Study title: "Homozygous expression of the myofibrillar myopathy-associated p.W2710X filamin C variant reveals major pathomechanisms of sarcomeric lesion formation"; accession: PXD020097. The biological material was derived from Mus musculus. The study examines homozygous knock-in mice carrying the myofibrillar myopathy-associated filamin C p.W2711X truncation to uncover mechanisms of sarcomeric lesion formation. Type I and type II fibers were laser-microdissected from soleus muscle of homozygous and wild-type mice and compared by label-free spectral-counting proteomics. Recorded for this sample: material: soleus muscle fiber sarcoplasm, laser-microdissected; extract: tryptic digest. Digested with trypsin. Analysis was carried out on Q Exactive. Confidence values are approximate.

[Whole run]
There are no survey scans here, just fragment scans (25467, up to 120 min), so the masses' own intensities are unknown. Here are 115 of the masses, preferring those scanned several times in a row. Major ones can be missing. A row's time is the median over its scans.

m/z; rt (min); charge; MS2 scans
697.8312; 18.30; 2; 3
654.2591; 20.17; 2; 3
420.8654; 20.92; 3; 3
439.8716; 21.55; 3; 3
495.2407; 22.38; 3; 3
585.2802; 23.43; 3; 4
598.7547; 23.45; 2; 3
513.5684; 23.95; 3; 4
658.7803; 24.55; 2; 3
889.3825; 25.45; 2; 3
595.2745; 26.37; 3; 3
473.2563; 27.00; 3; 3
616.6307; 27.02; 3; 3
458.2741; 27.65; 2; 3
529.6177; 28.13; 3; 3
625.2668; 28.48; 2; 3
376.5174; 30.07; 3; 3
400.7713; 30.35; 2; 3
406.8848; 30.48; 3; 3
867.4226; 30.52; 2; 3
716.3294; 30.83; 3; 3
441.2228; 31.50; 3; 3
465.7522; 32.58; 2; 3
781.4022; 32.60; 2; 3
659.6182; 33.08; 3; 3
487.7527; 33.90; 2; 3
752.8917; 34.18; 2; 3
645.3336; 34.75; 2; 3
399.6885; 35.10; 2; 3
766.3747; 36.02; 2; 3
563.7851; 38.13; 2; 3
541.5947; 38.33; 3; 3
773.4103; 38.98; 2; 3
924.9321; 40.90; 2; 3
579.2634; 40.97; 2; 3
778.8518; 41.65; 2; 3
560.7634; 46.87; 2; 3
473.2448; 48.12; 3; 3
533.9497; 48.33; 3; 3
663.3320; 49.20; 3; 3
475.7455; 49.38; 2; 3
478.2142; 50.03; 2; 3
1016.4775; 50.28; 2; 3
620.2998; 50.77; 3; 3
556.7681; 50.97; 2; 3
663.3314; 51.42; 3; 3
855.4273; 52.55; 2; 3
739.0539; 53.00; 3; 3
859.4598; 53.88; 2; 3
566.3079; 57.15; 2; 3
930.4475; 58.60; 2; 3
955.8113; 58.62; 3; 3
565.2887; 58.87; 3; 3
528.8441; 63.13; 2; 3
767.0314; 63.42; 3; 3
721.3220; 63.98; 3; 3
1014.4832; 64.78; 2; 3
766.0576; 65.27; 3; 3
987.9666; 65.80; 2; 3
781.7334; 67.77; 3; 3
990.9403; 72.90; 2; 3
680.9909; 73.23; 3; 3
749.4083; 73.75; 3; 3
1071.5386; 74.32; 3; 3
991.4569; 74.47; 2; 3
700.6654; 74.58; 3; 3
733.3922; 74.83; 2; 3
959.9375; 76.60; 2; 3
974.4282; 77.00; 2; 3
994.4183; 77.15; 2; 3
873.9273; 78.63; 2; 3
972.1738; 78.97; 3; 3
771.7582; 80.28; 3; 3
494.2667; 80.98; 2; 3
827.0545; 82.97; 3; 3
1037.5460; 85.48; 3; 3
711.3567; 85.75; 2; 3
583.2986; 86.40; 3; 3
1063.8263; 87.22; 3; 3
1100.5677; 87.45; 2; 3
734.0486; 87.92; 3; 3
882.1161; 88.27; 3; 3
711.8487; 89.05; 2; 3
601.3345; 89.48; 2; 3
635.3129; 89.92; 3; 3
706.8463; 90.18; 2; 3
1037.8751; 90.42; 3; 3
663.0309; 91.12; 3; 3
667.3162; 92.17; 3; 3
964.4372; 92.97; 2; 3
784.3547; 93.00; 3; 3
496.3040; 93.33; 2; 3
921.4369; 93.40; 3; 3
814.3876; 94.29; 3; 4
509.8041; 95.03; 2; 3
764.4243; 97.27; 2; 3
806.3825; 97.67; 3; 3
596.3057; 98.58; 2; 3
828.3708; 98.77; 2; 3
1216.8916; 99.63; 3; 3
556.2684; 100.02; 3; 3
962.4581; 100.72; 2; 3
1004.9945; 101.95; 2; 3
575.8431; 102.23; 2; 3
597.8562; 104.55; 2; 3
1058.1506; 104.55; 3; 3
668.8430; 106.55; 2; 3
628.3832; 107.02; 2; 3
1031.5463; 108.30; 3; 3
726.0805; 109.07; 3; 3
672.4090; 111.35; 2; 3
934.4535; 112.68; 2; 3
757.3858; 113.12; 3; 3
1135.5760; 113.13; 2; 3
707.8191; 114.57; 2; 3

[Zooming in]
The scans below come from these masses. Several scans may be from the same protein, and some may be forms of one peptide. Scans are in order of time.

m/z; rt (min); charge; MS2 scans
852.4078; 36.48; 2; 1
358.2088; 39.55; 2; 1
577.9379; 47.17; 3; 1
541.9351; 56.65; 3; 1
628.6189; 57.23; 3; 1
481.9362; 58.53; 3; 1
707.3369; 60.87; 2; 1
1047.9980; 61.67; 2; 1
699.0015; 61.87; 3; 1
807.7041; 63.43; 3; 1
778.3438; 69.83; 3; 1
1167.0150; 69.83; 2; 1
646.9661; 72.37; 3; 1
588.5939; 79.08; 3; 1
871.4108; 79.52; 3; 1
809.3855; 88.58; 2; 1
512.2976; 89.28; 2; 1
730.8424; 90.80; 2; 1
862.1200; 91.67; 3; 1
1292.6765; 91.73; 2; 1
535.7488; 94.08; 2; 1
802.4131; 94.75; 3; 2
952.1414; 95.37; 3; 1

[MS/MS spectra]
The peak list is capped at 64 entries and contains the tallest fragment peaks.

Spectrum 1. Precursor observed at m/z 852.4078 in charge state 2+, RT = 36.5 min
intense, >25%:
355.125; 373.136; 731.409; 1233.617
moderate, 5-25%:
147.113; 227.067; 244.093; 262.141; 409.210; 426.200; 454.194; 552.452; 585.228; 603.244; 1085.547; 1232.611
Proposed peptide: EDQVMQQNPPKFDK 99%
Peak identities:
ion	m/z
y6	731.409
b3	373.136
b3-H2O	355.125
y10	1232.611
y3	409.210
b5	603.244
int(DQ)	244.093
b2-H2O	227.067
b4-H2O	454.194
y2	262.141
y1	147.113

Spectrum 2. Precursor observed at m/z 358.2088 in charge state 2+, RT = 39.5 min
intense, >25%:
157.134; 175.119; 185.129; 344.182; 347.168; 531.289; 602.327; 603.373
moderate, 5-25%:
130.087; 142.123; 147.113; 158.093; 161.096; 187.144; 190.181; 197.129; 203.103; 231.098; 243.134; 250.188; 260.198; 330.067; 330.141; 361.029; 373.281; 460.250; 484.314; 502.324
Proposed peptide: IAAIGDR 99%
Peak identities:
ion	m/z
y6	602.327
y5	531.289
y1	175.119
a2	157.134
b2	185.129
y3	347.168
y4	460.250
y3-NH3	330.141
y1-NH3	158.093

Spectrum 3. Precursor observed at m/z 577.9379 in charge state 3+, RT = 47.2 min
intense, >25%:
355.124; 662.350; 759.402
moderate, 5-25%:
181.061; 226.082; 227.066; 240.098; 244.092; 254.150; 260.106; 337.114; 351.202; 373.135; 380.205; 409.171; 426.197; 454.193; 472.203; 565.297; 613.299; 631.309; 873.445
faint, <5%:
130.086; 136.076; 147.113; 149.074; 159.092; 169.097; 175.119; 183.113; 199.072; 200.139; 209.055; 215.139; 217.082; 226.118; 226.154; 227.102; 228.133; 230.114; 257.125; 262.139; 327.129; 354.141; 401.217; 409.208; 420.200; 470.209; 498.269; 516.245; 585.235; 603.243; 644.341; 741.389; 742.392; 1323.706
Against scan 1, this peptide measures about 27.99 Da heavier. Recurring here: that scan's b3, b5, y1, y2 and y3. Shifted by that mass: scan 1's y6 to 759.402.
Proposed peptide: EDQVMQQNPPK(+27.99)FDK 90%
Peak identities:
ion	m/z
y6	759.402
y5	662.350
b3-H2O	355.124
y6 2+	380.205
b4	472.203
b3	373.135
b2-H2O	227.066
b4-H2O	454.193
int(DQ)	244.092
int(PPK(+27.99)FD)	613.299
y7	873.445
int(PPK(+27.99))	351.202
y4	565.297
int(PK(+27.99))	254.150
int(MQ)	260.106
y3	409.208
int(PPK(+27.99)F)	498.269
int(PK(+27.99)FD)	516.245
b5-H2O	585.235
int(PK(+27.99)F)	401.217
y5-H2O	644.341
y2	262.139
b5	603.243
y6-H2O	741.389
y1-NH3	130.086
int(QV-CO)	200.139
int(QV)	228.133
y1	147.113
int(QQ)	257.125
int(PK(+27.99)-CO)	226.154
a2	217.082

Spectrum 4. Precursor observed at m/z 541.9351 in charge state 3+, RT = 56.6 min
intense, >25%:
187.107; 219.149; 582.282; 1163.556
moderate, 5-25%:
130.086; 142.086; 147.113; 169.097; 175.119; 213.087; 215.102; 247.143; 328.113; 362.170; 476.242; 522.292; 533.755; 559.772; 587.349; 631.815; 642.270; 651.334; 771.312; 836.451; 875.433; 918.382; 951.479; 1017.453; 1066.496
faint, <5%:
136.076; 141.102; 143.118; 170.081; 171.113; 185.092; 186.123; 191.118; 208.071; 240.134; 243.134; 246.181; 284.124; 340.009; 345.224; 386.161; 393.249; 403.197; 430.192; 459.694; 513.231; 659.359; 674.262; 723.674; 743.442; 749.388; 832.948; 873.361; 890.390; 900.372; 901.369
Proposed peptide: DVFVPDDK(+57.02)EEFVK 85%
Peak identities:
ion	m/z
a2	187.107
y9 2+	582.282
y9	1163.556
int(VF-CO)	219.149
y1	147.113
b2	215.102
y8	1066.496
y7 2+	476.242
int(PDDK(+57.02)EE)	771.312
y7	951.479
y1-NH3	130.086
y6	836.451
y8 2+	533.755
y5	651.334
int(PDDK(+57.02)E)	642.270
y10 2+	631.815
b3	362.170
int(PD)	213.087
int(VF)	247.143
int(PDD)	328.113
y4	522.292
y2	246.181
int(PDDK(+57.02))	513.231
int(PD-CO)	185.092
y3	393.249
int(DK(+57.02)E)	430.192

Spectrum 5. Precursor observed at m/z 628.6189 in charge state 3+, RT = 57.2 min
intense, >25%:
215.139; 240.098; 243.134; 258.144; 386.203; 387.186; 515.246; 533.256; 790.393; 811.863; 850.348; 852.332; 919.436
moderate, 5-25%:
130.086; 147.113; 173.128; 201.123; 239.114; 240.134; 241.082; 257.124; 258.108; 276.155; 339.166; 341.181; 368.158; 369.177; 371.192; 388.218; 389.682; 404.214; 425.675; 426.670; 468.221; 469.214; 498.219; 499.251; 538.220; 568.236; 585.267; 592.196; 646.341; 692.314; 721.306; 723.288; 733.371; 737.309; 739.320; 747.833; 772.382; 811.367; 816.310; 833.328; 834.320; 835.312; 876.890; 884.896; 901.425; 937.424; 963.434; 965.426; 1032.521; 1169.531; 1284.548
Proposed peptide: LEQQTDDLEGSLEQEK with a sodium ion in place of a proton (+21.982 Da); the site is not settled 90%
Peak identities:
ion	m/z
y7	790.393
a2	215.139
b7	852.332
y4	533.256
int(EQ-H2O)	240.098
y3-NH3	387.186
b2	243.134
y4-H2O	515.246
y8	919.436
y2-H2O	258.144
y3-H2O	386.203
y5	646.341
y3	404.214
y6	733.371
y8-H2O	901.425
y1	147.113
b3	371.192
y2	276.155
int(EQ)	258.108
y7-H2O	772.382
int(QQ)	257.124
y1-NH3	130.086
int(SL)	201.123
int(SL-CO)	173.128
b7-H2O	834.320
b4	499.251
y9	1032.521
y11	1284.548
a8	937.424
b8	965.426
y10	1169.531
b7-NH3	835.312
y10 2+	585.267

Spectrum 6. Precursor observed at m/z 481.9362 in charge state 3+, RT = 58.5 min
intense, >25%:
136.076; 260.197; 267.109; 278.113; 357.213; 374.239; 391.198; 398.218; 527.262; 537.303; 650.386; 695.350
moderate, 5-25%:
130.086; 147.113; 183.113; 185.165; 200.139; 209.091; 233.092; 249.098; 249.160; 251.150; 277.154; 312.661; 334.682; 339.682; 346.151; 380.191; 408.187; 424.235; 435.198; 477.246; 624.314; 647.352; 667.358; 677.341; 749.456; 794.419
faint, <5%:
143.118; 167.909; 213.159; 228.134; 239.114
Proposed peptide: FLHEPAVLYNLK 99%
Peak identities:
ion	m/z
y4	537.303
y5	650.386
b4	527.262
b6	695.350
int(LYN)	391.198
b3	398.218
int(YN)	278.113
y3	374.239
y2	260.197
int(HE)	267.109
immonium Y	136.076
y3-NH3	357.213
int(LY)	277.154
y1	147.113
int(LY-CO)	249.160
int(LH)	251.150
y6	749.456
b7	794.419
int(LHE)	380.191
int(LHEP)	477.246
b5 2+	312.661
int(HE-H2O)	249.098
int(HEPA)	435.198
y1-NH3	130.086
int(NL-CO)	200.139
b6-H2O	677.341
int(VL-CO)	185.165
a6	667.358
b5	624.314
int(NL)	228.134
int(VL)	213.159
int(HE-CO)	239.114

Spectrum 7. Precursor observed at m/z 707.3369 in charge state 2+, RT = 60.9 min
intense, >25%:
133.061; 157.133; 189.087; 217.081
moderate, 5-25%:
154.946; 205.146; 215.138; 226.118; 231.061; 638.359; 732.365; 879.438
Proposed peptide: SEAPPHIFSISDN 85%
Peak identities:
ion	m/z
b2	217.081
y1	133.061
a2	189.087
b8	879.438
b7	732.365
y2-NH3	231.061

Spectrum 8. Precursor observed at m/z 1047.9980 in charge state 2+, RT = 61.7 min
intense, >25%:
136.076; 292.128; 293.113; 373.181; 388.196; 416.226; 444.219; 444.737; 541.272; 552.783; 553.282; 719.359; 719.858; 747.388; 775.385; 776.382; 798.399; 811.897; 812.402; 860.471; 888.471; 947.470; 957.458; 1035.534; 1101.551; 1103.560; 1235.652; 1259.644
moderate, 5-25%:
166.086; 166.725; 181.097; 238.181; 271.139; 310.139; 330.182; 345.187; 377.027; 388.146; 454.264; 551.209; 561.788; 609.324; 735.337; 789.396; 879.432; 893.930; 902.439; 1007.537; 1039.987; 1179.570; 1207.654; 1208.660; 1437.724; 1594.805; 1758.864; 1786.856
Proposed peptide: RSEAPPHIFSISDNAYQY 99%
Peak identities:
ion	m/z
b4	444.219
b14 2+	776.382
y2-H2O	292.128
b15 2+ M+1	812.402
a8	860.471
b8	888.471
b7	775.385
b15 2+	811.897
b9	1035.534
b3	373.181
y2-NH3	293.113
b17 2+	957.458
b10-H2O 2+ M+1	553.282
b11	1235.652
b10-H2O 2+	552.783
b13 2+ M+1	719.858
immonium Y	136.076
b13 2+	719.359
a7	747.388
a4	416.226
b5	541.272
int(SDNA)	388.146
a11 M+1	1208.660
y2	310.139
b13	1437.724
b10 2+	561.788
a11	1207.654
a9	1007.537
b11-H2O 2+	609.324
a3	345.187

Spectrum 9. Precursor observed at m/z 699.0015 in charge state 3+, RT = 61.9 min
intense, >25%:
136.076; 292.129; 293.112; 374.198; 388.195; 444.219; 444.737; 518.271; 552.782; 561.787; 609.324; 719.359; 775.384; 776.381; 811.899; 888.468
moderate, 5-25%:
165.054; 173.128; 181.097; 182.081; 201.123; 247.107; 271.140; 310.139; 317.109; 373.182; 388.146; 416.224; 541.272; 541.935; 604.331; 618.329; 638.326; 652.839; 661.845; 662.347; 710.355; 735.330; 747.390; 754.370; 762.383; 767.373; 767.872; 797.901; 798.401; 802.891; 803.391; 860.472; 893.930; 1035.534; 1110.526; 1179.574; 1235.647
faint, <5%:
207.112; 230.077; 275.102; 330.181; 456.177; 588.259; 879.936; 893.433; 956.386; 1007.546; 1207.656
Same neutral mass as scan 8, at another charge and at about the same time. Recurring here: that scan's b8, b9, b10 2+, b11, b13 2+, b14 2+, b15 2+ and y2.
Proposed peptide: RSEAPPHIFSISDNAYQY 99%
Peak identities:
ion	m/z
immonium Y	136.076
b14 2+	776.381
y2-H2O	292.129
b7 2+	388.195
b15 2+	811.899
b10-H2O 2+	552.782
b13 2+	719.359
b4	444.219
b8	888.468
b8 2+	444.737
b7	775.384
b10 2+	561.787
y2-NH3	293.112
b11-H2O 2+	609.324
b9 2+	518.271
a8	860.472
y1	182.081
b12 2+ M+1	662.347
b3	373.182
b12 2+	661.845
b9	1035.534
b12-H2O 2+	652.839
b5	541.272
b15-NH3 2+	803.391
y2	310.139
int(SDNA)	388.146
b13-H2O 2+	710.355
b14-NH3 2+	767.872
a7	747.390
b14-H2O 2+	767.373
b16 2+ M+1	893.930
a4	416.224
int(SI-CO)	173.128
b11	1235.647
int(SDN)	317.109
int(SI)	201.123
b6	638.326
b11 2+	618.329
b15-H2O 2+	802.891
b5 2+	271.140
a11	1207.656
y3-NH3	456.177
b16 2+	893.433
a9	1007.546
int(DN)	230.077

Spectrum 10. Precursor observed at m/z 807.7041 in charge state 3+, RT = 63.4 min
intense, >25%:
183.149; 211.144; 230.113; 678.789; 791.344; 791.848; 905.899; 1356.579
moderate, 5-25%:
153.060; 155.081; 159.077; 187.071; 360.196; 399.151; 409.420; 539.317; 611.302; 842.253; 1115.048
Proposed peptide: DADPLVTGAPGAPMDLQC(+57.02)HDANR 90%
Peak identities:
ion	m/z
y14 2+ M+1	791.848
y14 2+	791.344
y11 2+	678.789
y11	1356.579
int(PL)	211.144
int(PL-CO)	183.149
y17 2+	905.899
int(TGA)	230.113
b6	611.302
y3	360.196
b4	399.151
int(PLVTGA)	539.317
a2	159.077
b2	187.071
int(PG)	155.081

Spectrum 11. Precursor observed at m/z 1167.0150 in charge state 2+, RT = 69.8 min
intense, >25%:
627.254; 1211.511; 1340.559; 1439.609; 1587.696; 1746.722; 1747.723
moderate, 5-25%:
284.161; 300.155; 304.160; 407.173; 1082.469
Proposed peptide: TSLADVC(+57.02)FVEEQNNVYC(+57.02)ER 90%
Peak identities:
ion	m/z
y10	1340.559
y9	1211.511
y4	627.254
y11	1439.609
y13	1746.722
y8	1082.469
b3-H2O	284.161
int(LAD)	300.155
int(VC(+57.02)F)	407.173
y2	304.160

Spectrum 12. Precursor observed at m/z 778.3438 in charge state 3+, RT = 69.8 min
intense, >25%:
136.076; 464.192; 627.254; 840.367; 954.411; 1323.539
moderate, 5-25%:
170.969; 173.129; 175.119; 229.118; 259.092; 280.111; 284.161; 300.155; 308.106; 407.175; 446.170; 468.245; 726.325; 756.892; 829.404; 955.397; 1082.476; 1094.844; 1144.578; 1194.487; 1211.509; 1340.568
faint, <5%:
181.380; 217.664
The same neutral mass as scan 11, in a different charge state and at about the same time. Shared peaks include that scan's y4, y8 and y9.
Proposed peptide: TSLADVC(+57.02)FVEEQNNVYC(+57.02)ER 99%
Peak identities:
ion	m/z
y4	627.254
y7	954.411
y3	464.192
y6	840.367
y10-NH3	1323.539
immonium Y	136.076
b3-H2O	284.161
int(VC(+57.02)F)	407.175
y5	726.325
y1	175.119
y9	1211.509
y9-NH3	1194.487
y8	1082.476
int(ADVC(+57.02))	446.170
int(VE)	229.118
int(EE)	259.092
int(LAD)	300.155
int(C(+57.02)F-CO)	280.111
int(C(+57.02)F)	308.106

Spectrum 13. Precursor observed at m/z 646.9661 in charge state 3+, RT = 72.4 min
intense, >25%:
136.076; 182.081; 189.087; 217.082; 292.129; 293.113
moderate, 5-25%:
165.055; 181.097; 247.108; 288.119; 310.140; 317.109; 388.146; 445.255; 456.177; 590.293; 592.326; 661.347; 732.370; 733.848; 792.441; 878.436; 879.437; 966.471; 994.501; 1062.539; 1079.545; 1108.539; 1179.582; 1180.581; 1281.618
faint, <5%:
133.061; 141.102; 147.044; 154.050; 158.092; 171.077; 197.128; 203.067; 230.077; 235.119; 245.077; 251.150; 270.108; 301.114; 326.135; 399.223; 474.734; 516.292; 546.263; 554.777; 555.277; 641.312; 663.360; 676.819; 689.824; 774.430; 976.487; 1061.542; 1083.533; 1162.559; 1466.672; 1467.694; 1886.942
Relative to scan 8, this peptide measures about 156.10 Da lighter. Recurring here: that scan's y2. Moved by the same mass: that scan's b3 to 217.082 (b2 here), b4 to 288.119 (b3 here), b8 to 732.370 (b7 here), b9 to 879.437 (b8 here), b11 to 1079.545 (b10 here).
Proposed peptide: SEAPPHIFSISDNAYQY 99%
Peak identities:
ion	m/z
immonium Y	136.076
y2-H2O	292.129
b2	217.082
a2	189.087
y1	182.081
y2-NH3	293.113
b3	288.119
y2	310.140
b12	1281.618
int(PPHIF)	592.326
b8	879.437
b9	966.471
int(SDNA)	388.146
y3-NH3	456.177
int(SDN)	317.109
b10	1079.545
int(PPHI)	445.255
b14 2+	733.848
b7	732.370
b10-H2O	1061.542
int(DNA)	301.114
b14	1466.672
b13-NH3 2+	689.824
int(HI)	251.150
int(PH)	235.119
int(DN)	230.077
b12 2+	641.312
int(SD)	203.067
b9-H2O 2+	474.734
b3-H2O	270.108

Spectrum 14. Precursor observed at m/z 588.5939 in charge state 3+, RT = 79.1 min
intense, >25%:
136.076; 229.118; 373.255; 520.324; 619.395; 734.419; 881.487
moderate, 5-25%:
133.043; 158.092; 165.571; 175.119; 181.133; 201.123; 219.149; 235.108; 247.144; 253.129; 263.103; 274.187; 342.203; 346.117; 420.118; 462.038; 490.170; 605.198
Proposed peptide: NAC(+57.02)GSDYDFDVFVVR 99%
Peak identities:
ion	m/z
y4	520.324
y6	734.419
y5	619.395
y3	373.255
immonium Y	136.076
y7	881.487
y2	274.187
a2	158.092
int(C(+57.02)GSD)	420.118
int(VF)	247.144
y1	175.119
int(VF-CO)	219.149
b6	605.198
b5	490.170
int(DF)	263.103
int(DF-CO)	235.108
b3	346.117
immonium C(cam)	133.043

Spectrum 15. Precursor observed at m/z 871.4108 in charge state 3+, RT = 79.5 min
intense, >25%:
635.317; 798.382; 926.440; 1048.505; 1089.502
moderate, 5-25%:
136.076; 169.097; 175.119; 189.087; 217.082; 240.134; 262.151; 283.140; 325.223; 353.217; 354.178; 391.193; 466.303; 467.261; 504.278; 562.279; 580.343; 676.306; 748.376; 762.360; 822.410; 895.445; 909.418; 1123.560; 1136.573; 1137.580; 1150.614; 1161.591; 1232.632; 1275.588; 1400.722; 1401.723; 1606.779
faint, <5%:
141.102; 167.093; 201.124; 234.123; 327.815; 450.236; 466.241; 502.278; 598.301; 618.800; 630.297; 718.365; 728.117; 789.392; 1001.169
Proposed peptide: SEAPPH(+57.02)IFSISDNAYQYMLTDR 70%
Peak identities:
ion	m/z
y6	798.382
y8	1089.502
y7	926.440
y5	635.317
y1	175.119
y3	391.193
y7-NH3	909.418
immonium Y	136.076
b2	217.082
y4	504.278
a2	189.087
int(AP)	169.097
b10 M+1	1137.580
b10	1136.573
b14 2+	762.360
b6	676.306
b7	789.392
int(PPH(+57.02)I)	502.278
int(AP-CO)	141.102
int(SI)	201.124

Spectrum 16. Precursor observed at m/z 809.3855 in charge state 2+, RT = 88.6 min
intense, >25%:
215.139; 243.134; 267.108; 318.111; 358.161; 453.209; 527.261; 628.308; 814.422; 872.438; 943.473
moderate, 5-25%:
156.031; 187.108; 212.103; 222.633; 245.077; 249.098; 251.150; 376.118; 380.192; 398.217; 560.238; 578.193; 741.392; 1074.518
Proposed peptide: IEDMAMLTFLHEPA 90%
Peak identities:
ion	m/z
b3	358.161
a2	215.139
int(HE)	267.108
b2	243.134
int(DMA)	318.111
int(FLHE)	527.261
y4	453.209
b5	560.238
int(LHE)	380.192
int(EDM)	376.118
int(HE-H2O)	249.098
y2	187.108
int(LH)	251.150
int(FLH)	398.217
int(ED)	245.077

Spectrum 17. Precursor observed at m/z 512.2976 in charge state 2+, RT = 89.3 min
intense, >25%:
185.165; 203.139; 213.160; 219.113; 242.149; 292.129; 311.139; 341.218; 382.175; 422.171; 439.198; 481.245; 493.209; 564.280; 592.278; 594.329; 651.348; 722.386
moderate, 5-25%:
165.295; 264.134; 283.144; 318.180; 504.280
Proposed peptide: VIQYFAVIA 99%
Peak identities:
ion	m/z
y2	203.139
int(YFA)	382.175
int(YFAV)	481.245
b3	341.218
a2	185.165
b2	213.160
int(QYF)	439.198
b6	722.386
b5	651.348
b4	504.280
int(FAV)	318.180

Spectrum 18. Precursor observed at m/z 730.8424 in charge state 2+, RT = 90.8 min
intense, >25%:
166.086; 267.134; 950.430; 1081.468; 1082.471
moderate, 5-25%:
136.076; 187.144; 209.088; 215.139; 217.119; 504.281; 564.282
Proposed peptide: FDKIEDMAMLTF 90%
Peak identities:
ion	m/z
y2	267.134
b8	950.430
y1	166.086
b9 M+1	1082.471
b9	1081.468
b4	504.281
y5-H2O	564.282
int(LT-CO)	187.144
int(LT)	215.139

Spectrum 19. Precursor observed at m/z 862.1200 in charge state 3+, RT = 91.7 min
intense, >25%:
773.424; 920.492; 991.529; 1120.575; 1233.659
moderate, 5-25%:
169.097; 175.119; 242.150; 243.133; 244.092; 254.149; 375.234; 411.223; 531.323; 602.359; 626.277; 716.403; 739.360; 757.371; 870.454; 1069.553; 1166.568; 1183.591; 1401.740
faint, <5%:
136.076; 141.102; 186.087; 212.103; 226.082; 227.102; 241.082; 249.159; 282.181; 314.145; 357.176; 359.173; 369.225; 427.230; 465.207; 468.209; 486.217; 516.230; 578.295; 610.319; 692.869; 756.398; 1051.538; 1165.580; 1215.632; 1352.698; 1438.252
Proposed peptide: GTLEDQIIQANPALEAFGNAK(+27.99)TVR 90%
Peak identities:
ion	m/z
y7	773.424
y8	920.492
y9	991.529
y10	1120.575
y11	1233.659
b7	757.371
b11	1183.591
y6	716.403
y13	1401.740
y4	531.323
b3-H2O	254.149
y5	602.359
int(LE)	243.133
int(PA)	169.097
y1	175.119
b8	870.454
b6-H2O	626.277
int(DQ)	244.092
int(PALE)	411.223
int(QI)	242.150
b7-H2O	739.360
b11-NH3	1166.568
y3	375.234
b10	1069.553
b5	516.230
int(PAL)	282.181
int(PA-CO)	141.102
b11-H2O	1165.580
b10-H2O	1051.538
int(NP)	212.103
y7-NH3	756.398
int(QAN)	314.145
int(LEDQ)	486.217
y13-NH3 2+	692.869
int(IQAN)	427.230
int(AN)	186.087
int(DQI)	357.176

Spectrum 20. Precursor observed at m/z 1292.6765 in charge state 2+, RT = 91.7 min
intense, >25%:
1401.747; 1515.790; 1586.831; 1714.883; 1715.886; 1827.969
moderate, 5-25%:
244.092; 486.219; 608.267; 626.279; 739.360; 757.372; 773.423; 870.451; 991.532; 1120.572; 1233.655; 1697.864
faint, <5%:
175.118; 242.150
Proposed peptide: GTLEDQIIQANPALEAFGNAK(+27.99)TVR 35%
Peak identities:
ion	m/z
y13	1401.747
y15	1586.831
y14	1515.790
y16 M+1	1715.886
y16	1714.883
y17	1827.969
y10	1120.572
y9	991.532
y7	773.423
b7-H2O	739.360
y11	1233.655
b7	757.372
b6-H2O	626.279
y16-NH3	1697.864
int(LEDQ)	486.219
b8	870.451
int(DQ)	244.092
int(QI)	242.150
y1	175.118

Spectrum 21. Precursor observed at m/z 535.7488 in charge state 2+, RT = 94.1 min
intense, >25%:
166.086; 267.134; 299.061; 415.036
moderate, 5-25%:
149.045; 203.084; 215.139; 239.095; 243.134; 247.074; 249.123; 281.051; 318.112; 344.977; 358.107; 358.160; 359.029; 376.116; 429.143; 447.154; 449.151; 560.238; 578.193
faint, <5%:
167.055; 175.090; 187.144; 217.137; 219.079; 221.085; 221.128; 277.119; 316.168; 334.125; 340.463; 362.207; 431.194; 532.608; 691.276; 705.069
Relative to scan 18, the neutral mass is about 390.19 Da lighter. Recurring here: that scan's y1 and y2. Moved by the same mass: scan 18's b8 to 560.238 (b5 here), b9 to 691.276 (b6 here).
Proposed peptide: IEDMAMLTF 99%
Peak identities:
ion	m/z
y1	166.086
y2	267.134
int(DMA)	318.112
a2	215.139
int(EDM)	376.116
b5	560.238
int(EDMA)	447.154
b3	358.160
int(EDM-H2O)	358.107
int(DMAM)	449.151
b2	243.134
y2-H2O	249.123
int(MAM)	334.125
b6	691.276
int(AML)	316.168
y3-H2O	362.207

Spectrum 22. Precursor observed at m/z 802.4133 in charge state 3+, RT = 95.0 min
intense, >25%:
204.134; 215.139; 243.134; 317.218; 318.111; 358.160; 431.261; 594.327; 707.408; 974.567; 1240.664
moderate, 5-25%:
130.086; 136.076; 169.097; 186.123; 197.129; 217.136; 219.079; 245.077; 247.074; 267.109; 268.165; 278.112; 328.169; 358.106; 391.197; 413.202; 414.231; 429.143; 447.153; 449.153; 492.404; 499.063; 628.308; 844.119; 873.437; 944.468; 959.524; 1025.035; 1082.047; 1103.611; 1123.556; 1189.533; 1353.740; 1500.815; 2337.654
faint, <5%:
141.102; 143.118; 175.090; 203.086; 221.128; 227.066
Proposed peptide: no reliable match

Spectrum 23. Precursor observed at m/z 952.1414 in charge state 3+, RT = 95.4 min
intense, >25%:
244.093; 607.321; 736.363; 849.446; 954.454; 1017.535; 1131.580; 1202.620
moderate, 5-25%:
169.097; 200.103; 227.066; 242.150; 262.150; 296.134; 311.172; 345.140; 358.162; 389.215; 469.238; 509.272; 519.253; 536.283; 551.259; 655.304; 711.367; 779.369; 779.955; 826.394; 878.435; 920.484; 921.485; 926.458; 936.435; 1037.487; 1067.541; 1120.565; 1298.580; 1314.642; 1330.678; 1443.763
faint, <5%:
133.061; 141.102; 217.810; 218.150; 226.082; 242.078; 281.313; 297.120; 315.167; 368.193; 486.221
Proposed peptide: DQTPGK(+27.99)GTLEDQIIQANPALEAFGNAK 90%
Peak identities:
ion	m/z
y10	1017.535
b2	244.093
y11	1131.580
y12	1202.620
y6	607.321
y7	736.363
y8	849.446
b3	345.140
y5	536.283
y4	389.215
y13	1330.678
int(PGK(+27.99))	311.172
b6	655.304
b12	1298.580
int(QI)	242.150
y14	1443.763
b2-NH3	227.066
y10 2+	509.272
b9	926.458
y5-NH3	519.253
int(LED)	358.162
y9	920.484
b10-H2O	1037.487
int(PA)	169.097
int(QA)	200.103
int(PGK(+27.99)GT)	469.238
int(LEDQ)	486.221
y2	218.150
int(PA-CO)	141.102
y3-NH3	315.167
int(PGK(+27.99)G)	368.193
b2-H2O	226.082

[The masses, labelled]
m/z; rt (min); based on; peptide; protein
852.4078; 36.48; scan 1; EDQVMQQNPPKFDK; Myh7 (or a close relative)
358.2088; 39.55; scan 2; IAAIGDR; Myh7 (or a close relative)
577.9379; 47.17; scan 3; EDQVMQQNPPK(+27.99)FDK; Myh7 (or a close relative)
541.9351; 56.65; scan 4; DVFVPDDK(+57.02)EEFVK; Myh7
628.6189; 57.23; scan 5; LEQQTDDLEGSLEQEK with a sodium ion in place of a proton (+21.982 Da) (unlocalised); a variant or close relative of Myh7
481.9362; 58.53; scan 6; FLHEPAVLYNLK; Myh7 (or a close relative)
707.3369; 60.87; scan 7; SEAPPHIFSISDN; Myh7 (or a close relative)
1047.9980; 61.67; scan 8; RSEAPPHIFSISDNAYQY; Myh7 (or a close relative)
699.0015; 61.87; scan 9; RSEAPPHIFSISDNAYQY; Myh7 (or a close relative)
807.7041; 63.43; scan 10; DADPLVTGAPGAPMDLQC(+57.02)HDANR; Myom2
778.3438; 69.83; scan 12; TSLADVC(+57.02)FVEEQNNVYC(+57.02)ER; Ldb3
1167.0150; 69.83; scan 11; TSLADVC(+57.02)FVEEQNNVYC(+57.02)ER; Ldb3
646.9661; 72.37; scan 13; SEAPPHIFSISDNAYQY; Myh7 (or a close relative)
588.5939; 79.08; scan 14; NAC(+57.02)GSDYDFDVFVVR; Ndufv1
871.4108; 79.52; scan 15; SEAPPH(+57.02)IFSISDNAYQYMLTDR (uncertain); Myh7 (or a close relative), if the peptide is right
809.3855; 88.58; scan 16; IEDMAMLTFLHEPA; Myh7 (or a close relative)
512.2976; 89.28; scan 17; VIQYFAVIA; Myh7
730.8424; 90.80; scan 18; FDKIEDMAMLTF; Myh7 (or a close relative)
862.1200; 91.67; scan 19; GTLEDQIIQANPALEAFGNAK(+27.99)TVR; Myh7 (or a close relative)
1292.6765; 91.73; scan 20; GTLEDQIIQANPALEAFGNAK(+27.99)TVR (only a guess); Myh7 (or a close relative), if the peptide is right
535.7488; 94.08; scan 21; IEDMAMLTF; Myh7 (or a close relative)
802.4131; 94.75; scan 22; unknown; -
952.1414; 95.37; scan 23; DQTPGK(+27.99)GTLEDQIIQANPALEAFGNAK; Myh7

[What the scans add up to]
- Scans 1, 2, 3, 4, 5, 6, 7, 8, 9, 13, 16, 17, 18, 19, 21 and 23: 14 peptides of Myosin-7 (Myh7, Q91Z83) or of its close relatives. Scans 15 and 20 may belong here too.